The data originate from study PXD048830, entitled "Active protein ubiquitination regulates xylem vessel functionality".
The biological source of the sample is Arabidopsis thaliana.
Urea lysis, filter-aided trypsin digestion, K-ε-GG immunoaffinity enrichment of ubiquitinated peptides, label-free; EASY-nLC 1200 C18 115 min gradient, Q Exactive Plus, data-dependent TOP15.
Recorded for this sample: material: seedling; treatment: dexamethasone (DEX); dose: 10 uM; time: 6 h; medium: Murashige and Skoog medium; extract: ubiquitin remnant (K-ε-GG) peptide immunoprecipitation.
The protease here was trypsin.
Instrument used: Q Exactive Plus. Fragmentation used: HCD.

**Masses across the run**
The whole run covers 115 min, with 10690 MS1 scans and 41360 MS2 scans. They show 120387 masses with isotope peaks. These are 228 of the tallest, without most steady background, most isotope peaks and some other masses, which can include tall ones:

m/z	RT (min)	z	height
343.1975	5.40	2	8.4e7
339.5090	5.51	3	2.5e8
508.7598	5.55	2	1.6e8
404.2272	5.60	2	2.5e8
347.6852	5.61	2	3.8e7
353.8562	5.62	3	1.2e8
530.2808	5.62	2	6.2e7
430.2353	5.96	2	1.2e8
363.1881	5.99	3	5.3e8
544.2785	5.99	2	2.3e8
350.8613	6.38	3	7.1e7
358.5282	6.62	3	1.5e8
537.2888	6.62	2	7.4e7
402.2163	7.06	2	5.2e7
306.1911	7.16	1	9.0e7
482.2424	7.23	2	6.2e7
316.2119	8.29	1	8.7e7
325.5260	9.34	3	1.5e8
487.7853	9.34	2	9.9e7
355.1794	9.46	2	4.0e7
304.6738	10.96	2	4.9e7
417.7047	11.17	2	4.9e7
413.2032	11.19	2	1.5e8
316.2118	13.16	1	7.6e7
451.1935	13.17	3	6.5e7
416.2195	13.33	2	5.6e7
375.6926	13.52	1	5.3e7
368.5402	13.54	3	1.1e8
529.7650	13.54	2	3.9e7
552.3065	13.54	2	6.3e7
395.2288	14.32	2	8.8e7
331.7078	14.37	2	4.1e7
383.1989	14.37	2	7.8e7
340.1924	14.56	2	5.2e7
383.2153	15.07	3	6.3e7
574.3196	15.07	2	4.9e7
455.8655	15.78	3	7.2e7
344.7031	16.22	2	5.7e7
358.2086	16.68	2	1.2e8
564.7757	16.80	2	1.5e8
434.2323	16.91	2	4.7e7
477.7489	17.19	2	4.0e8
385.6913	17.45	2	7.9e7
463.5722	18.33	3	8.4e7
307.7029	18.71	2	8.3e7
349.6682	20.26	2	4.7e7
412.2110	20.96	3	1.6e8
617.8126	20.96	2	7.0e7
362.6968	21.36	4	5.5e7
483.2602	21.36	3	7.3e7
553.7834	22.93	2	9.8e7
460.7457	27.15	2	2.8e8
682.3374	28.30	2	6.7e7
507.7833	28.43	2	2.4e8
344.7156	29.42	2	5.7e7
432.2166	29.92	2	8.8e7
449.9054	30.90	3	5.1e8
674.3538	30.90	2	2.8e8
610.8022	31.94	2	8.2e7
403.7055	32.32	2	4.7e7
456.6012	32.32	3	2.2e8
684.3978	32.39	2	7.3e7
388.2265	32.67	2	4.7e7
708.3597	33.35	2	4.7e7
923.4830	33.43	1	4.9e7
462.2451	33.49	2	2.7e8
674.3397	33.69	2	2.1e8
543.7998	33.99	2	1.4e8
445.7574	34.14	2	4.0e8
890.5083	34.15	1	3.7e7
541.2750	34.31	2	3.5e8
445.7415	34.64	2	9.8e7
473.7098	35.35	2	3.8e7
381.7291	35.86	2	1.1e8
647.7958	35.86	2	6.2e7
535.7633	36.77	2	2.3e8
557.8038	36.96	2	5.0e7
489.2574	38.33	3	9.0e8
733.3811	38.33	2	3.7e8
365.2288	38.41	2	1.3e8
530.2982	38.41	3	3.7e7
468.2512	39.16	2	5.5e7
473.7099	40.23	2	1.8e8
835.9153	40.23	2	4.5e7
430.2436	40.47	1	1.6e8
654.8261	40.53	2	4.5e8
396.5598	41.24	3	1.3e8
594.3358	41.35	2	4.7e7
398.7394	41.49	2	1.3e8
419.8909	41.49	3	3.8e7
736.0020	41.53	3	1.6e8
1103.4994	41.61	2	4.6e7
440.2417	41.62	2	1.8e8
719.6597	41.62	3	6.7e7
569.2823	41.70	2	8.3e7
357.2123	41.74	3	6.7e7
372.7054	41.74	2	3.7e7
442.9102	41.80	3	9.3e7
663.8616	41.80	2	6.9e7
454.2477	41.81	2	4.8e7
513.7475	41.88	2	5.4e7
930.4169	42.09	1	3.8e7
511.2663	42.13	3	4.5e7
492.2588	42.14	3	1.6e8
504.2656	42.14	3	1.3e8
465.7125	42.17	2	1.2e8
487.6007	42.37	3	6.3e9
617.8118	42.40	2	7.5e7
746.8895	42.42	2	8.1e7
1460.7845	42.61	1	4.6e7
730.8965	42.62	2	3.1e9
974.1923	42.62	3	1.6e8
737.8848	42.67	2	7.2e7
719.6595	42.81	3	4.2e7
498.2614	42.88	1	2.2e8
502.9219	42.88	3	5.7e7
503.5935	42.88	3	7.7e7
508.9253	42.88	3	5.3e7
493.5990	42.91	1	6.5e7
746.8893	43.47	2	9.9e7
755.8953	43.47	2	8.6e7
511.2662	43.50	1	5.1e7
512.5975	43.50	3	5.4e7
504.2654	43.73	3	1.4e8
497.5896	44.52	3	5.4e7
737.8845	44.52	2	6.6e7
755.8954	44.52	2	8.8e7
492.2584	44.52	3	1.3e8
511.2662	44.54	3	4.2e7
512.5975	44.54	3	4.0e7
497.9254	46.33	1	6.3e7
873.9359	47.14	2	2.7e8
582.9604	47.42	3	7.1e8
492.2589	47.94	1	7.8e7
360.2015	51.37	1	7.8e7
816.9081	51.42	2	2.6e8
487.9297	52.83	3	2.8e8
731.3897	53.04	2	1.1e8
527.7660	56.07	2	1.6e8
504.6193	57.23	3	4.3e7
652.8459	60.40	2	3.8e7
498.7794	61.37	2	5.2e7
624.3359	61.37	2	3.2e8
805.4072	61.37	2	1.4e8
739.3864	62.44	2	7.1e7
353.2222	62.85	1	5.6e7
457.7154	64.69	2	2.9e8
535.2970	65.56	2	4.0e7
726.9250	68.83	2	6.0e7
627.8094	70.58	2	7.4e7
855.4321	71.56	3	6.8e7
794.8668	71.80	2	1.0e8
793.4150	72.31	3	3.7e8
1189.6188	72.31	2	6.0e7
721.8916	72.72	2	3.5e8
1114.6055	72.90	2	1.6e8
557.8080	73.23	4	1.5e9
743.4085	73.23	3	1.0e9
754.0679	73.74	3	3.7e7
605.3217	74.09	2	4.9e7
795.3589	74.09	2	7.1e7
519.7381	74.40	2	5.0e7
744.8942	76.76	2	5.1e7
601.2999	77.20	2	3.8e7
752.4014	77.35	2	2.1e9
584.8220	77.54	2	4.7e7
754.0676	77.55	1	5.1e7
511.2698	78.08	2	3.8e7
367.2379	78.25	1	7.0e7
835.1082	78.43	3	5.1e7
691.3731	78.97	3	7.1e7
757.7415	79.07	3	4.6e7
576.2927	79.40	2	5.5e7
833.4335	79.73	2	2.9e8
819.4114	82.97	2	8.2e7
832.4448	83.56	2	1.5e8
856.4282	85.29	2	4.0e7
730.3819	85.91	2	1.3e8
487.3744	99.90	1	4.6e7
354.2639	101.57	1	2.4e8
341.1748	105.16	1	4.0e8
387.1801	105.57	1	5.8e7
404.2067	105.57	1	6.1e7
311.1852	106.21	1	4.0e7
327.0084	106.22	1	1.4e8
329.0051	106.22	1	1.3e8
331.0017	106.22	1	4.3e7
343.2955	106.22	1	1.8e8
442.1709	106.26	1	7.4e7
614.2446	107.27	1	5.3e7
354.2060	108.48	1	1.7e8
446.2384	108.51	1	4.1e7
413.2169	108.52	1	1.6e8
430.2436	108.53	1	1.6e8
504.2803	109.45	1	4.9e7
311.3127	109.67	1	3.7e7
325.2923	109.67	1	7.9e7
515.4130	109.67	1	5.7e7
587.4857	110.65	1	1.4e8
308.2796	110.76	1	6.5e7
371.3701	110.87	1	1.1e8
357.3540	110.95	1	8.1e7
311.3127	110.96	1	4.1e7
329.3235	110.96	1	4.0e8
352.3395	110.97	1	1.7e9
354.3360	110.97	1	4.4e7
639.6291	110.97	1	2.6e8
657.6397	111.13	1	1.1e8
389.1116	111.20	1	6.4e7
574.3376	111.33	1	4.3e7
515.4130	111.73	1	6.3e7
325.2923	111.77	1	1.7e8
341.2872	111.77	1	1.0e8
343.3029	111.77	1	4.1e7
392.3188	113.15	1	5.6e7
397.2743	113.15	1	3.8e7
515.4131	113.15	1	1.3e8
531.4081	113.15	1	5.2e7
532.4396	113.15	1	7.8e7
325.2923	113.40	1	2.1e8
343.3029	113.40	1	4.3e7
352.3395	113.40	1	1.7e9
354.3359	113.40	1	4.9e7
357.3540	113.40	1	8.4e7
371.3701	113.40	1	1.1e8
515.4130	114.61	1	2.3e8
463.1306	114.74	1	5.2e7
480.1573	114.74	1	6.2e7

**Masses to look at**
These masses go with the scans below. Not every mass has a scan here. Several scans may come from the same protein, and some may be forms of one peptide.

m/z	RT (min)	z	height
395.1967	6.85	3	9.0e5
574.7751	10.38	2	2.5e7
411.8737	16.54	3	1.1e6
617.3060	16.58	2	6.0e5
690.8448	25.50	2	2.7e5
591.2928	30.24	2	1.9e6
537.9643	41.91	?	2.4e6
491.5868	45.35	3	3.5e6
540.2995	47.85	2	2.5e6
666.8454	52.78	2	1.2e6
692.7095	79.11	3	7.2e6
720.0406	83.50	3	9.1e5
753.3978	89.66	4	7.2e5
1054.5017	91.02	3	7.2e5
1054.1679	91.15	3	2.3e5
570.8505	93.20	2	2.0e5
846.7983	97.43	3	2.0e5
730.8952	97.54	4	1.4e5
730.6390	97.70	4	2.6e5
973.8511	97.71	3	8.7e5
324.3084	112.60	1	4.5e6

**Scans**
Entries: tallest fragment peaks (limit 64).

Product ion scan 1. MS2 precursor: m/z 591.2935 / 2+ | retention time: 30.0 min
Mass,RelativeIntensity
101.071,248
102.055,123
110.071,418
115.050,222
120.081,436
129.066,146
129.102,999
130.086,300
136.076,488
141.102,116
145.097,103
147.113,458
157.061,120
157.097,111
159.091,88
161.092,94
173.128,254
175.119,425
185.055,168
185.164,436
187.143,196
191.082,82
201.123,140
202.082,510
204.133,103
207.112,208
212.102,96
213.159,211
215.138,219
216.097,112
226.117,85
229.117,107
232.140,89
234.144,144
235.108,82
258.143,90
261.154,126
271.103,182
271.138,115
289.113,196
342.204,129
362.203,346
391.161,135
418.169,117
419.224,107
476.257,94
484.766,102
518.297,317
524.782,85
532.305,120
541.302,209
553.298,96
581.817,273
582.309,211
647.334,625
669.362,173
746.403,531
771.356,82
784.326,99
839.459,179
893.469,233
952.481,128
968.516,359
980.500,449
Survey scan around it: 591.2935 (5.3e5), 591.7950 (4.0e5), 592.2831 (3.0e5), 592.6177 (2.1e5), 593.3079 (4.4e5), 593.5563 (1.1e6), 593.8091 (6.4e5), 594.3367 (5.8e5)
Best hit: SNSFVEGVSQK (prob. 99%)
What each peak is: 147.113: y1; 362.203: y3; 518.297: y5; 647.334: y6; 746.403: y7; 893.469: y8; 980.500: y9; 202.082: b2; 289.113: b3; 129.102: y1-18; 130.086: y1-17; 258.143: y2-17; 185.055: b2-17; 271.103: b3-18; 418.169: b4-18; 101.071: immonium Q; 102.055: immonium E; 120.081: immonium F

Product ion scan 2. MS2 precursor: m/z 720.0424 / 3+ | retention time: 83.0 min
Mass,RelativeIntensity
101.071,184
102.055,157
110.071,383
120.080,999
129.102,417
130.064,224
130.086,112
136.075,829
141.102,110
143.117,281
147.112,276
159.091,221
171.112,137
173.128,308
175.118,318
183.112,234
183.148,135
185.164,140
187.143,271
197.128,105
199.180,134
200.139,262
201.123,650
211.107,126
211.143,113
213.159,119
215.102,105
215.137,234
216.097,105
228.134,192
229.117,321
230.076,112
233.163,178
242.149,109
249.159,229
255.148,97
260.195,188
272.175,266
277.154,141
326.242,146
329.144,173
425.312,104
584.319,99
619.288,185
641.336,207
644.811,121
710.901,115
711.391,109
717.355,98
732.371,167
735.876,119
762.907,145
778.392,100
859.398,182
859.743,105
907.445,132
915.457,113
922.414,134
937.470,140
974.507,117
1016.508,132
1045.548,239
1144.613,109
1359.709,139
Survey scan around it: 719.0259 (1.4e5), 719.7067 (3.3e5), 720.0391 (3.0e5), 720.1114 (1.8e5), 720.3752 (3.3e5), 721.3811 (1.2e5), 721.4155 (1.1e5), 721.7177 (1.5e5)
Best hit: EVVDNIQSQVAK(gg)IEDDLK via the M+1 peak (prob. 98%)
What each peak is: 147.112: y1; 260.195: y2; 619.288: y5; 732.371: y6; 974.507: y7; 1045.548: y8; 1144.613: y9; 1359.709: y11; 915.457: y15^2+; 229.117: b2; 129.102: y1-18; 130.086: y1-17; 735.876: y12-17^2+; 211.107: b2-18; 102.055: a1; 201.123: a2; 329.144: int(VDN); 101.071: immonium Q

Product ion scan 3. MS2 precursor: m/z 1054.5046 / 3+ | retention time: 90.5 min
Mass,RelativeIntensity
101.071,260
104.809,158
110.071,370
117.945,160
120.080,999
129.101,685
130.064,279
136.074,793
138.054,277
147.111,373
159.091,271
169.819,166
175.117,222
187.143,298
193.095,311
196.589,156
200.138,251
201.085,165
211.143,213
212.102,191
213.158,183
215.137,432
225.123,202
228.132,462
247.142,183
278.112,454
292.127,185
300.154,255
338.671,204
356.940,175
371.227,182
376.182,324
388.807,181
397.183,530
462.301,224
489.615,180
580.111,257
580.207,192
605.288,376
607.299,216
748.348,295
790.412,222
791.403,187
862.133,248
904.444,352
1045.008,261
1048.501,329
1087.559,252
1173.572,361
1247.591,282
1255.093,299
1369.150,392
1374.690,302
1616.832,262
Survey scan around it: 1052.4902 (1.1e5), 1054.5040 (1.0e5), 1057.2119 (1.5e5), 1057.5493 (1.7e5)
Best hit: GYGFVQYDTDEAAQGAIDK(gg)LNGMLLNDK via the M+1 peak (prob. 85%); alternatively none of these (prob. 15%)
What each peak is: 147.111: y1; 376.182: y3; 790.412: y7; 904.444: y8; 1374.690: y11; 1173.572: y21^2+; 1255.093: y22^2+; 278.112: b3; 129.101: y1-18; 193.095: a2; 1048.501: precursor-17^3+; 300.154: int(AID); 101.071: immonium Q; 120.080: immonium F; 136.074: immonium Y

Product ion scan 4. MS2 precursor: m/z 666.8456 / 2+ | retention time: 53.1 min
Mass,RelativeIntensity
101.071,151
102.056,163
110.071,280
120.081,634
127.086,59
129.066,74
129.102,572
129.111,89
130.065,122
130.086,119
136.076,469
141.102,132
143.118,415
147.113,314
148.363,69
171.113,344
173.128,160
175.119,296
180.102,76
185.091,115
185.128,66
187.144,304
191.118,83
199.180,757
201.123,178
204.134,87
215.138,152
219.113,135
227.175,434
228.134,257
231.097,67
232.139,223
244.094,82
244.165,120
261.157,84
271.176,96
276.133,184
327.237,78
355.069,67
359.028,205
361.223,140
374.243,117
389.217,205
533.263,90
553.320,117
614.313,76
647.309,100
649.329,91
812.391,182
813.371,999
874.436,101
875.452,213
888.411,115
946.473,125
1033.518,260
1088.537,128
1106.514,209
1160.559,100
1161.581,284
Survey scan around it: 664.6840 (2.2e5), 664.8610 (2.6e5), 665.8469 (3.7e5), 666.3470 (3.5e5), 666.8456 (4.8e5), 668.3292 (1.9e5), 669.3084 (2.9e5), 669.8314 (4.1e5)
Best hit: no peptide assigned

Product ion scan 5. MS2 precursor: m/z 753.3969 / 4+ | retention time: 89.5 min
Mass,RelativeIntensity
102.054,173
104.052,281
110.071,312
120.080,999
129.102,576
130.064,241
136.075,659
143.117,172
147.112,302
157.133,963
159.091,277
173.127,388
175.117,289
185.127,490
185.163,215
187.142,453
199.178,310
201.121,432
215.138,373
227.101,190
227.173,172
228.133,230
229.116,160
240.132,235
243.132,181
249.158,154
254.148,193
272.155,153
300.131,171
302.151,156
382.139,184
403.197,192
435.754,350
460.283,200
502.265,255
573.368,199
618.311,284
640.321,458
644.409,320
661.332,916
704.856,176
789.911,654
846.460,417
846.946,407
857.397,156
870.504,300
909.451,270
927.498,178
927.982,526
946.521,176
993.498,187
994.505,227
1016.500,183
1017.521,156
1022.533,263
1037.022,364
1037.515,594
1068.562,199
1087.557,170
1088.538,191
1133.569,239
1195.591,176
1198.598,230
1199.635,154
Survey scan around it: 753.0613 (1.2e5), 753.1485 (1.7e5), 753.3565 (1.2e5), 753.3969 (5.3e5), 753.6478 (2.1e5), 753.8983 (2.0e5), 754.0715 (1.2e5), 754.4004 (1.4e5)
Best hit: VTGMLLEMDQTEVLHLLESPEALK(gg)AK via the M+1 peak (prob. 90%)
What each peak is: 147.112: y1; 460.283: y3; 573.368: y4; 644.409: y5; 870.504: y7; 435.754: y7^2+; 946.521: y16^2+; 1133.569: y19^2+; 201.121: b2; 502.265: b5; 129.102: y1-18; 1068.562: y9-18; 240.132: b3-18; 173.127: a2; 302.151: int(GML); 403.197: int(TGML); 102.054: immonium E; 104.052: immonium M; 110.071: immonium H

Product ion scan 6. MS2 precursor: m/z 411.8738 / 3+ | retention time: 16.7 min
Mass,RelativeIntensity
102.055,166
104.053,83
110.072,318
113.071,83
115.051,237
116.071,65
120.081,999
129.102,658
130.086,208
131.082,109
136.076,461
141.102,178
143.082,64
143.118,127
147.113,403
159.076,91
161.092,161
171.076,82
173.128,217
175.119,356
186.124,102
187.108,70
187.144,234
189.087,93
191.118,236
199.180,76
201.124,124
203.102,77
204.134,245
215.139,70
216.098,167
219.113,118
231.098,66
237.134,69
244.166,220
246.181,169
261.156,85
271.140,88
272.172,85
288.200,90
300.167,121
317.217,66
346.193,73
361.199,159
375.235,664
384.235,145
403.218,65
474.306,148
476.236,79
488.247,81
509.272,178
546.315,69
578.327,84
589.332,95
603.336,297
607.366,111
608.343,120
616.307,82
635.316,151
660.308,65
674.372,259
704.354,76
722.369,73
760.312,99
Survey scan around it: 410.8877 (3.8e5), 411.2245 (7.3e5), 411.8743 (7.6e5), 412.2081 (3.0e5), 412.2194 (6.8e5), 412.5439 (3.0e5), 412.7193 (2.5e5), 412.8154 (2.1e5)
Best hit: GK(gg)TEDDVSLR (prob. 99%)
What each peak is: 175.119: y1; 288.200: y2; 375.235: y3; 474.306: y4; 589.332: y5; 704.354: y6; 300.167: b2; 760.312: b6; 272.172: a2; 102.055: immonium E

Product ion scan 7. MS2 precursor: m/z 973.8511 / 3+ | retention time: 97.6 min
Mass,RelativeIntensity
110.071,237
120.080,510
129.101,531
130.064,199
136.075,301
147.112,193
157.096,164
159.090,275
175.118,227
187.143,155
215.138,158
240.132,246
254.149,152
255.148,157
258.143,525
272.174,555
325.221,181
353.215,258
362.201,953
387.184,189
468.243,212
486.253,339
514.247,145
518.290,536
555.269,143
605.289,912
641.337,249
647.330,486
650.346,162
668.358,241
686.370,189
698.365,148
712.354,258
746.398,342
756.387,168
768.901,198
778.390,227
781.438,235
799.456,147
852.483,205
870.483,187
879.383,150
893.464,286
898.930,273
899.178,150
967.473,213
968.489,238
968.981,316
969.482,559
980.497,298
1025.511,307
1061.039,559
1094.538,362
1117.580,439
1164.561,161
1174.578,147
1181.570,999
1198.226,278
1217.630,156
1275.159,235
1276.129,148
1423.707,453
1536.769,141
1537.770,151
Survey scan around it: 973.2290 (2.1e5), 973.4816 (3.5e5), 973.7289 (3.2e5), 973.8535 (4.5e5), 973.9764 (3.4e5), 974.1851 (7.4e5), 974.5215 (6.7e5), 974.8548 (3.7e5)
Relative to scan 1, this peptide measures about 1737.96 Da heavier. The peaks in common include scan 1's y1, y3, y5, y6, y7, y8 and y9.
Best hit: VGTLDSLLALGDDLLK(gg)SNSFVEGVSQK (prob. 99%)
What each peak is: 147.112: y1; 362.201: y3; 518.290: y5; 647.330: y6; 746.398: y7; 893.464: y8; 980.497: y9; 1094.538: y10; 1181.570: y11; 1423.707: y12; 712.354: y12^2+; 768.901: y13^2+; 968.981: y17^2+; 1025.511: y18^2+; 1061.039: y19^2+; 1117.580: y20^2+; 1217.630: y22^2+; 1275.159: y23^2+; 157.096: b2; 258.143: b3; 486.253: b5; 686.370: b7; 799.456: b8; 870.483: b9; 1164.561: y11-17; 240.132: b3-18; 353.215: b4-18; 468.243: b5-18; 555.269: b6-18; 668.358: b7-18; 781.438: b8-18; 852.483: b9-18; 129.101: a2; 187.143: int(TL-28); 215.138: int(TL); 387.184: int(GTLD); 120.080: immonium F; 969.482: y17^2+ 13C

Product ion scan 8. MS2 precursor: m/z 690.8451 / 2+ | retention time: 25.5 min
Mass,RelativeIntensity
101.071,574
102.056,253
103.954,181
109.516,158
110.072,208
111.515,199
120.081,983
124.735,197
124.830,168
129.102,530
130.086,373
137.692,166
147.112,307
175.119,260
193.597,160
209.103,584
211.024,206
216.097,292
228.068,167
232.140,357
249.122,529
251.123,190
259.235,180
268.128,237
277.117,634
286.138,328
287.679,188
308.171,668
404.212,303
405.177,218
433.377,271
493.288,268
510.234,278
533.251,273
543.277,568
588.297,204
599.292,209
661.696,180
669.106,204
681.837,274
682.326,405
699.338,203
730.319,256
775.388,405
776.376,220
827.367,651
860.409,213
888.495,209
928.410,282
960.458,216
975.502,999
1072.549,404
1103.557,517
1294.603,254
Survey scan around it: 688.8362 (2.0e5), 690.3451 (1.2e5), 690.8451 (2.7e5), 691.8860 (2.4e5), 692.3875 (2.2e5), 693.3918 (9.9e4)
Best hit: FEQSLK(gg)EAADK via the M+1 peak (prob. 99%)
What each peak is: 147.112: y1; 404.212: y4; 533.251: y5; 775.388: y6; 888.495: y7; 975.502: y8; 1103.557: y9; 277.117: b2; 405.177: b3; 129.102: y1-18; 130.086: y1-17; 543.277: y9-18^2+; 249.122: a2; 681.837: precursor-17^2+; 101.071: immonium Q; 102.056: immonium E; 120.081: immonium F

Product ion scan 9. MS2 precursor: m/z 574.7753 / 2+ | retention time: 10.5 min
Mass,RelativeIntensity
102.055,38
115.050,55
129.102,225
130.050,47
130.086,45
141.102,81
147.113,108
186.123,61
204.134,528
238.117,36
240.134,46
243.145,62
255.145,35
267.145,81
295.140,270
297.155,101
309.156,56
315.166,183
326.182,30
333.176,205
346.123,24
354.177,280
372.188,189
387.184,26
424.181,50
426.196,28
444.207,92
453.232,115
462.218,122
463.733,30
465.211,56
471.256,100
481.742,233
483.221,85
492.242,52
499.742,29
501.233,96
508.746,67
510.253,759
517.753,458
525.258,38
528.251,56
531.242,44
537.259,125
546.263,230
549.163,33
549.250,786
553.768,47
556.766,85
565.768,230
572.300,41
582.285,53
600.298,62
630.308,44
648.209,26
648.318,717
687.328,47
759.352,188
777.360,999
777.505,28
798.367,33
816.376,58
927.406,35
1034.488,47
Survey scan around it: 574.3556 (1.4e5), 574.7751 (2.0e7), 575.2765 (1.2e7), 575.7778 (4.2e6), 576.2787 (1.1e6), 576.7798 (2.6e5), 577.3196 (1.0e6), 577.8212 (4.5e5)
Best hit: (ac)-SK(gg)EVSEEGK (prob. 99%)
What each peak is: 147.113: y1; 204.134: y2; 333.176: y3; 462.218: y4; 549.250: y5; 648.318: y6; 777.360: y7; 510.253: y8^2+; 130.050: b1; 372.188: b2; 501.233: b3; 600.298: b4; 687.328: b5; 816.376: b6; 129.102: y1-18; 130.086: y1-17; 186.123: y2-18; 315.166: y3-18; 444.207: y4-18; 531.242: y5-18; 630.308: y6-18; 759.352: y7-18; 354.177: b2-18; 483.221: b3-18; 582.285: b4-18; 798.367: b6-18; 927.406: b7-18; 102.055: a1; 572.300: a4; 565.768: precursor-18^2+; 346.123: int(SEE); 471.256: int(K(gg)EV)

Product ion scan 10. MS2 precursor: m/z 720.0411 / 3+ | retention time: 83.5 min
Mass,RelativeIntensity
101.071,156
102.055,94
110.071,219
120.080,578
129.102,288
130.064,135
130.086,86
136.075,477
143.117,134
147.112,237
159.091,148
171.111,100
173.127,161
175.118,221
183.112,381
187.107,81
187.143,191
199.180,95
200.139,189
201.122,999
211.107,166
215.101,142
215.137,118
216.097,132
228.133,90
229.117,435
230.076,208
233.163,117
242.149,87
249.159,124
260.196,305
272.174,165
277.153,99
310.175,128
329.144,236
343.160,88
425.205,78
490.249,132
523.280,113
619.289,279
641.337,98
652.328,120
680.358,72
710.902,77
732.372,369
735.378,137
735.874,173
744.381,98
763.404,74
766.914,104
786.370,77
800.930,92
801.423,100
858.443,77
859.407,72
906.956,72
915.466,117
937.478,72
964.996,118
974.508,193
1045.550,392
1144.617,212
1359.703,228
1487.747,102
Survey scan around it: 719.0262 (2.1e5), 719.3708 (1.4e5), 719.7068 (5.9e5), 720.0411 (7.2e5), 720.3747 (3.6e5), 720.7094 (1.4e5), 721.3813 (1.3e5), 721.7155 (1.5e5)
Best hit: EVVDNIQSQVAK(gg)IEDDLK via the M+1 peak (prob. 99%)
What each peak is: 147.112: y1; 260.196: y2; 490.249: y4; 619.289: y5; 732.372: y6; 974.508: y7; 1045.550: y8; 523.280: y8^2+; 1144.617: y9; 1359.703: y11; 680.358: y11^2+; 1487.747: y12; 744.381: y12^2+; 800.930: y13^2+; 915.466: y15^2+; 964.996: y16^2+; 229.117: b2; 129.102: y1-18; 130.086: y1-17; 735.378: y12-18^2+; 735.874: y12-17^2+; 906.956: y15-17^2+; 211.107: b2-18; 310.175: b3-18; 425.205: b4-18; 652.328: b6-18; 102.055: a1; 201.122: a2; 143.117: int(VA-28); 171.111: int(VA); 187.107: int(VD-28); 200.139: int(NI-28); 215.101: int(VD); 216.097: int(QS); 228.133: int(NI); 230.076: int(DN); 242.149: int(IQ); 329.144: int(VDN); 343.160: int(DNI); 101.071: immonium Q

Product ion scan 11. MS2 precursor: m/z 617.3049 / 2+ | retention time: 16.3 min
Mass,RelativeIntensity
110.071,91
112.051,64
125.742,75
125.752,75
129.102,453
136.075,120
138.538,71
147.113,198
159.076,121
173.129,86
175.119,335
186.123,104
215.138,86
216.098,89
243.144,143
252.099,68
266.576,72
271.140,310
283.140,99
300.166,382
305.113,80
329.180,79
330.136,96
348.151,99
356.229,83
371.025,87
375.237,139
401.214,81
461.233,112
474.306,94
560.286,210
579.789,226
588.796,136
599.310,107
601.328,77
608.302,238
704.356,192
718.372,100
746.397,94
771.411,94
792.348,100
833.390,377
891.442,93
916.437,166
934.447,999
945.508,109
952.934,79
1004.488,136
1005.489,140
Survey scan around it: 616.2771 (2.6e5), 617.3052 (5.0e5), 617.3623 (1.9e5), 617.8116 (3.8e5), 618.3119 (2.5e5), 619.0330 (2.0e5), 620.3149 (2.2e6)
The same neutral mass as scan 6, in a different charge state and at about the same time. Shared peaks include scan 6's b2, y1, y3, y4 and y6.
Best hit: GK(gg)TEDDVSLR (prob. 99%)
What each peak is: 175.119: y1; 375.237: y3; 474.306: y4; 704.356: y6; 934.447: y8; 588.796: y9^2+; 300.166: b2; 401.214: b3; 916.437: y8-18; 579.789: y9-18^2+; 283.140: b2-17; 608.302: precursor-18^2+

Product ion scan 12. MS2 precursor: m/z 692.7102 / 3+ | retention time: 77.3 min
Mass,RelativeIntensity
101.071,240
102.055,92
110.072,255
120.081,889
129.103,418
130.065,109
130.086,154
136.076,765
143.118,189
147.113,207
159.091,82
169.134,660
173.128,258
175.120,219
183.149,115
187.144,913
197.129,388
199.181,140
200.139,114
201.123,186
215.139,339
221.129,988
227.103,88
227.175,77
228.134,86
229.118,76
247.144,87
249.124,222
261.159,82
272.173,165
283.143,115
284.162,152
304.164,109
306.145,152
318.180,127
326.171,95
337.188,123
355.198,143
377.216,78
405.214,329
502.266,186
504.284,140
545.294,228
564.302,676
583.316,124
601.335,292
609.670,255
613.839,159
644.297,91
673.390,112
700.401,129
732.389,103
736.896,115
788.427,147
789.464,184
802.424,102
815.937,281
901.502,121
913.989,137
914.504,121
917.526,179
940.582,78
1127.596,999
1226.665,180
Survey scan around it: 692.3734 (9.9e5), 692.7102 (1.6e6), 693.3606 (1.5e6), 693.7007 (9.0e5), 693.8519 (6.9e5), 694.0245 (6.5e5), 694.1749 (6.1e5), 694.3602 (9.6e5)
Best hit: TFPVSAFVVPEVEKPATEK via the M+1 peak (prob. 90%)
What each peak is: 147.113: y1; 545.294: y5; 673.390: y6; 802.424: y7; 901.502: y8; 1127.596: y10; 564.302: y10^2+; 1226.665: y11; 613.839: y11^2+; 815.937: y15^2+; 609.670: y17^3+; 249.124: b2; 129.103: y1-18; 130.086: y1-17; 221.129: a2; 318.180: a3; 284.162: int(PVS); 306.145: int(SAF); 326.171: int(VPE); 337.188: int(EKP-18); 355.198: int(EKP); 405.214: int(VSAF); 502.266: int(PVSAF); 601.335: int(PVSAFV); 102.055: immonium E; 120.081: immonium F

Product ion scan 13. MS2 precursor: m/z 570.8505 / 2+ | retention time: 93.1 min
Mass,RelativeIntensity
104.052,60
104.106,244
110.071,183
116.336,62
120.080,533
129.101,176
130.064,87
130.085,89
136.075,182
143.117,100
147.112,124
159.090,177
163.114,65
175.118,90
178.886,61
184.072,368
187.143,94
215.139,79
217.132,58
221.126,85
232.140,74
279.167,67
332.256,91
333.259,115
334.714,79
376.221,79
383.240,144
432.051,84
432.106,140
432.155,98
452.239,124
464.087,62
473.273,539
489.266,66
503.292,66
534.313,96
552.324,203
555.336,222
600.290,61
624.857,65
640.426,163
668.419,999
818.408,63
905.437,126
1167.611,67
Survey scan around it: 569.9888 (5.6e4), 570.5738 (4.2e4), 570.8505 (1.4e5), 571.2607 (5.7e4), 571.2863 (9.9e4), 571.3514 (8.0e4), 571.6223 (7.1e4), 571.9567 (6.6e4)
Best hit: RWVILPPFL (prob. 60%); alternatively none of these (prob. 40%)
What each peak is: 279.167: y2; 376.221: y3; 473.273: y4; 555.336: b4; 668.419: b5; 334.714: b5^2+; 383.240: b6^2+; 640.426: a5; 120.080: immonium F; 159.090: immonium W

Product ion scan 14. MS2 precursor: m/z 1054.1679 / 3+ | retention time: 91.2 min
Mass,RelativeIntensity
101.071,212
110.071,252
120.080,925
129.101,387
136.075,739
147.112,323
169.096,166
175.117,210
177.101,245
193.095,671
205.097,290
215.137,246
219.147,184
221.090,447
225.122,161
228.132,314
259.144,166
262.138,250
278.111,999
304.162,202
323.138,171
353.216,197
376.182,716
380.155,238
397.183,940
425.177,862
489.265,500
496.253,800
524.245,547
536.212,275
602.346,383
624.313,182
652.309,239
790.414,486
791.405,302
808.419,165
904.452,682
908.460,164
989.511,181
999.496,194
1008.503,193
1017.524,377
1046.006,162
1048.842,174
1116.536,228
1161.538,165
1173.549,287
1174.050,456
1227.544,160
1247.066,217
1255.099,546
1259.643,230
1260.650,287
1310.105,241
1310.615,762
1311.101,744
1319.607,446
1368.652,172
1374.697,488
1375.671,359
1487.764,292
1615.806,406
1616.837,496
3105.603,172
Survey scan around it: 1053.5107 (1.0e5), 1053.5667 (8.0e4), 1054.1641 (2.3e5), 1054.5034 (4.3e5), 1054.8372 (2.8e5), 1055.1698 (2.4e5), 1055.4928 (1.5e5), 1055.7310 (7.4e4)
Best hit: GYGFVQYDTDEAAQGAIDK(gg)LNGMLLNDK (prob. 99%)
What each peak is: 147.112: y1; 262.138: y2; 376.182: y3; 489.265: y4; 602.346: y5; 790.414: y7; 904.452: y8; 1017.524: y9; 1374.697: y11; 1487.764: y12; 1615.806: y14; 808.419: y14^2+; 1173.549: y21^2+; 1255.099: y22^2+; 1368.652: y24^2+; 221.090: b2; 278.111: b3; 425.177: b4; 524.245: b5; 652.309: b6; 129.101: y1-18; 999.496: y18-17^2+; 1310.105: y23-18^2+; 1310.615: y23-17^2+; 193.095: a2; 397.183: a4; 496.253: a5; 624.313: a6; 177.101: int(GF-28); 205.097: int(GF); 228.132: int(VQ); 304.162: int(GFV); 101.071: immonium Q; 120.080: immonium F; 136.075: immonium Y; 1174.050: y21^2+ 13C

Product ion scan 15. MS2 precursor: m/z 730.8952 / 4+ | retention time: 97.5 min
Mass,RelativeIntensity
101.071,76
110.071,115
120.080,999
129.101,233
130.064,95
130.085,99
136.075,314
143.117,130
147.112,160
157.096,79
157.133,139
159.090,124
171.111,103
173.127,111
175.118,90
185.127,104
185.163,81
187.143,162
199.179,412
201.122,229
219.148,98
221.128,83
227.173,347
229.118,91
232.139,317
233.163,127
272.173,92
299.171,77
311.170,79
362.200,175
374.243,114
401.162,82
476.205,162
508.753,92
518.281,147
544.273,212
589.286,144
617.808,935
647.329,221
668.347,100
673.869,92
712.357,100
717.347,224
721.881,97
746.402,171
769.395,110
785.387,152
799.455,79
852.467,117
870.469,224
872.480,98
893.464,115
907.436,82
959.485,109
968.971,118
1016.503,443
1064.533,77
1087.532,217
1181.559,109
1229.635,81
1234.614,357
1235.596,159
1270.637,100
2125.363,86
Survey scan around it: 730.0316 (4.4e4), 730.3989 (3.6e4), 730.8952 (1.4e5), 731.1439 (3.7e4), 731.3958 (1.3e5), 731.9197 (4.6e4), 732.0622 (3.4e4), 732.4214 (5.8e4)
Best hit: VGTLDSLLALGDDLLK(gg)SNSFVEGVSQK via the M+1 peak (prob. 90%)
What each peak is: 147.112: y1; 362.200: y3; 518.281: y5; 647.329: y6; 746.402: y7; 893.464: y8; 1181.559: y11; 712.357: y12^2+; 968.971: y17^2+; 157.096: b2; 799.455: b8; 1270.637: b13; 130.085: y1-17; 1016.503: y18-18^2+; 668.347: b7-18; 852.467: b9-18; 129.101: a2; 401.162: int(LGDD); 101.071: immonium Q; 120.080: immonium F

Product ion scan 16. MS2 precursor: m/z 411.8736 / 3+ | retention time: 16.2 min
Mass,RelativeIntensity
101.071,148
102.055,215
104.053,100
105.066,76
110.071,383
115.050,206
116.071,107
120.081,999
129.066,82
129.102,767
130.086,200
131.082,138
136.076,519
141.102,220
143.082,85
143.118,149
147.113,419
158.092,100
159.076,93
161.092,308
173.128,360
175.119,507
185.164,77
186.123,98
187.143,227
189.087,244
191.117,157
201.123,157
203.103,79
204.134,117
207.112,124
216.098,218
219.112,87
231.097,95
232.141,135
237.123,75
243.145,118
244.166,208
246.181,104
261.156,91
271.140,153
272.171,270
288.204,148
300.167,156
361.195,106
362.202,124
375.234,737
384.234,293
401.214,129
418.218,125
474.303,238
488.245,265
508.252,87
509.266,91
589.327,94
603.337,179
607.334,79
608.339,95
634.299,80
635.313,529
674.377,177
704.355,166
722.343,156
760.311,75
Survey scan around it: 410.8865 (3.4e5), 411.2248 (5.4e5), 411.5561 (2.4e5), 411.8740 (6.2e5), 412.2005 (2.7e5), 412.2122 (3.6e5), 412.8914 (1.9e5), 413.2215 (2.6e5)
Same precursor as scan 6. The peaks in common include scan 6's b2, b6, y1, y2, y3, y4, y5 and y6.
Best hit: GK(gg)TEDDVSLR (prob. 99%)
What each peak is: 175.119: y1; 288.204: y2; 375.234: y3; 474.303: y4; 589.327: y5; 704.355: y6; 300.167: b2; 401.214: b3; 760.311: b6; 158.092: y1-17; 272.171: a2; 102.055: immonium E

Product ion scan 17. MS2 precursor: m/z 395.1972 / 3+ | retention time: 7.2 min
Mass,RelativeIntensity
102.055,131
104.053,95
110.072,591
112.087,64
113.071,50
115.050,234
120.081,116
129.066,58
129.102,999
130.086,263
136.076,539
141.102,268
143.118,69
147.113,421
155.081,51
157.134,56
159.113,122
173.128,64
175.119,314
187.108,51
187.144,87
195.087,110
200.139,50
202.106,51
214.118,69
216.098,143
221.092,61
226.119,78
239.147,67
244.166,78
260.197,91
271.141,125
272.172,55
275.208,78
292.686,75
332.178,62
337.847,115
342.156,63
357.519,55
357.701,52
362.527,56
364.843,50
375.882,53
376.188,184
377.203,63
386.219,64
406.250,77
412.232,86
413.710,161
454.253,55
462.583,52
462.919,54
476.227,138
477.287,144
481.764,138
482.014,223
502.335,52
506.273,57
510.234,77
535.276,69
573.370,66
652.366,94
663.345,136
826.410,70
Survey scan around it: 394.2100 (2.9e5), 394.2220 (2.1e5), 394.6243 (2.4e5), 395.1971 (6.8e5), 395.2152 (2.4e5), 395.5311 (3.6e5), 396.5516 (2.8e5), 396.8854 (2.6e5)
Best hit: DK(gg)YGEAMKK (prob. 99%)
What each peak is: 147.113: y1; 275.208: y2; 406.250: y3; 477.287: y4; 239.147: y4^2+; 663.345: y6; 332.178: y6^2+; 826.410: y7; 413.710: y7^2+; 129.102: y1-18; 130.086: y1-17; 510.234: b8-18^2+; 102.055: immonium E; 104.053: immonium M; 136.076: immonium Y

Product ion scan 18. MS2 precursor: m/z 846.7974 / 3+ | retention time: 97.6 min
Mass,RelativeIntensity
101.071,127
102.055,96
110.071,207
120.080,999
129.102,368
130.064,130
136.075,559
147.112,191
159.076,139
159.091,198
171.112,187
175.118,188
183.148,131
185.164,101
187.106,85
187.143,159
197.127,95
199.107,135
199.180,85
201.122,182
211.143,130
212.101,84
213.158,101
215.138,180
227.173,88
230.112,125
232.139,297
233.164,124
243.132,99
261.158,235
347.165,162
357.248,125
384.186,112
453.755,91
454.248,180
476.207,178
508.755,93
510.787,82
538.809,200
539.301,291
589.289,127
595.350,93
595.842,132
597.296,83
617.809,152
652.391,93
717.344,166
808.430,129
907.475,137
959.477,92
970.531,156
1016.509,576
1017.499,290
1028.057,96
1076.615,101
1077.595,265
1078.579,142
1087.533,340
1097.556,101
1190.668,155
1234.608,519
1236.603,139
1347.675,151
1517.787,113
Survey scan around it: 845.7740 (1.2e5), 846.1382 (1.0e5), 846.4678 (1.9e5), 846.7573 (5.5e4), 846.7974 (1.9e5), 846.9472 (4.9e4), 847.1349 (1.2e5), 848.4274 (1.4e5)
Best hit: EGILPRQQRLIFAGK(gg)QLEDGR (prob. 90%)
What each peak is: 175.118: y1; 232.139: y2; 347.165: y3; 476.207: y4; 589.289: y5; 717.344: y6; 959.477: y7; 1016.509: y8; 508.755: y8^2+; 1087.533: y9; 1234.608: y10; 617.809: y10^2+; 1347.675: y11; 102.055: a1; 159.076: a2; 101.071: immonium Q; 120.080: immonium F

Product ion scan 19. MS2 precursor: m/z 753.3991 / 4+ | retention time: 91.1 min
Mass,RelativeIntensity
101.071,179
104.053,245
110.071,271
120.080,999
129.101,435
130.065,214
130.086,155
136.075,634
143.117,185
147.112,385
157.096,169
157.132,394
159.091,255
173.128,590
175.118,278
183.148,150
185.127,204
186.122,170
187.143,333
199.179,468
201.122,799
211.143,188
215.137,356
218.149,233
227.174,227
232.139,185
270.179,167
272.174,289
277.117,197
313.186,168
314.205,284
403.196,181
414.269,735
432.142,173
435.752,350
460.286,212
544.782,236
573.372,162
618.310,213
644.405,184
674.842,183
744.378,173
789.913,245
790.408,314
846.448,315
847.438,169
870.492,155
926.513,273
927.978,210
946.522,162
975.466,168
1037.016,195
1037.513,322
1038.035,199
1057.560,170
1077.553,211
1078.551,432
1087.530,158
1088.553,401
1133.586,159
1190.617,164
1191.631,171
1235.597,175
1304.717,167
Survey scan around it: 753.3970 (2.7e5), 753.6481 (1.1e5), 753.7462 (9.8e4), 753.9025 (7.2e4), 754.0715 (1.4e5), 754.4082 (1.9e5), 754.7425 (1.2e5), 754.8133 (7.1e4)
Best hit: VTGMLLEMDQTEVLHLLESPEALK(gg)AK via the M+1 peak (prob. 90%)
What each peak is: 147.112: y1; 218.149: y2; 460.286: y3; 573.372: y4; 644.405: y5; 870.492: y7; 435.752: y7^2+; 946.522: y16^2+; 1133.586: y19^2+; 201.122: b2; 129.101: y1-18; 130.086: y1-17; 173.128: a2; 403.196: int(TGML); 101.071: immonium Q; 104.053: immonium M; 110.071: immonium H

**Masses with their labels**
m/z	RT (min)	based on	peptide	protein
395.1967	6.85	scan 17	DK(gg)YGEAMKK	adenosine kinase (A0A7G2F5E9) (or a close relative)
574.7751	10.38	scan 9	(ac)-SK(gg)EVSEEGK	PIP2-7
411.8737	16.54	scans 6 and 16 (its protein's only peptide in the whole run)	GK(gg)TEDDVSLR	T7M13.11 (rests on one peptide)
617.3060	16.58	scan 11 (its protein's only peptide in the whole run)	GK(gg)TEDDVSLR	T7M13.11 (rests on one peptide)
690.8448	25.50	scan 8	FEQSLK(gg)EAADK via the M+1 peak	PAB8
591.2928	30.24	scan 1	SNSFVEGVSQK	VHA-C
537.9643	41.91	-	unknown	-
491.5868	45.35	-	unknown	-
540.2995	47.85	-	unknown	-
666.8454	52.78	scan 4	unknown	-
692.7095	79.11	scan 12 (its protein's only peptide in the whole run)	TFPVSAFVVPEVEKPATEK via the M+1 peak	hypothetical protein (A0A178WAJ6) (rests on one peptide)
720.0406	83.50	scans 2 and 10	EVVDNIQSQVAK(gg)IEDDLK via the M+1 peak	VHA-C
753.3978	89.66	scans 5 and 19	VTGMLLEMDQTEVLHLLESPEALK(gg)AK via the M+1 peak	PAB8 (or a close relative)
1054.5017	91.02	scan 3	GYGFVQYDTDEAAQGAIDK(gg)LNGMLLNDK via the M+1 peak	PAB8
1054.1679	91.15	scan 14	GYGFVQYDTDEAAQGAIDK(gg)LNGMLLNDK	PAB8
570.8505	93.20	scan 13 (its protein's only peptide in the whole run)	RWVILPPFL (uncertain)	ECR, if the peptide is right (rests on one peptide)
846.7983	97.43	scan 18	EGILPRQQRLIFAGK(gg)QLEDGR	UBQ8
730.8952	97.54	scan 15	VGTLDSLLALGDDLLK(gg)SNSFVEGVSQK via the M+1 peak	VHA-C
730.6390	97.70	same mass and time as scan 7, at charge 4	VGTLDSLLALGDDLLK(gg)SNSFVEGVSQK	VHA-C
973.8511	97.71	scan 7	VGTLDSLLALGDDLLK(gg)SNSFVEGVSQK	VHA-C
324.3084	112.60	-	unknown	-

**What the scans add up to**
- Scans 1, 2, 7, 10 and 15: 3 peptides of V-type proton ATPase subunit C (VHA-C, Q9SDS7). These scans cover residues 46-72 and 120-137 of its 375 residues.
- Scans 3, 5, 8, 14 and 19: 3 peptides of Polyadenylate-binding protein 8 (PAB8, Q9FXA2). These scans cover residues 174-201, 313-323 and 612-637 of its 671 residues. 1 of the peptides could also come from a close relative.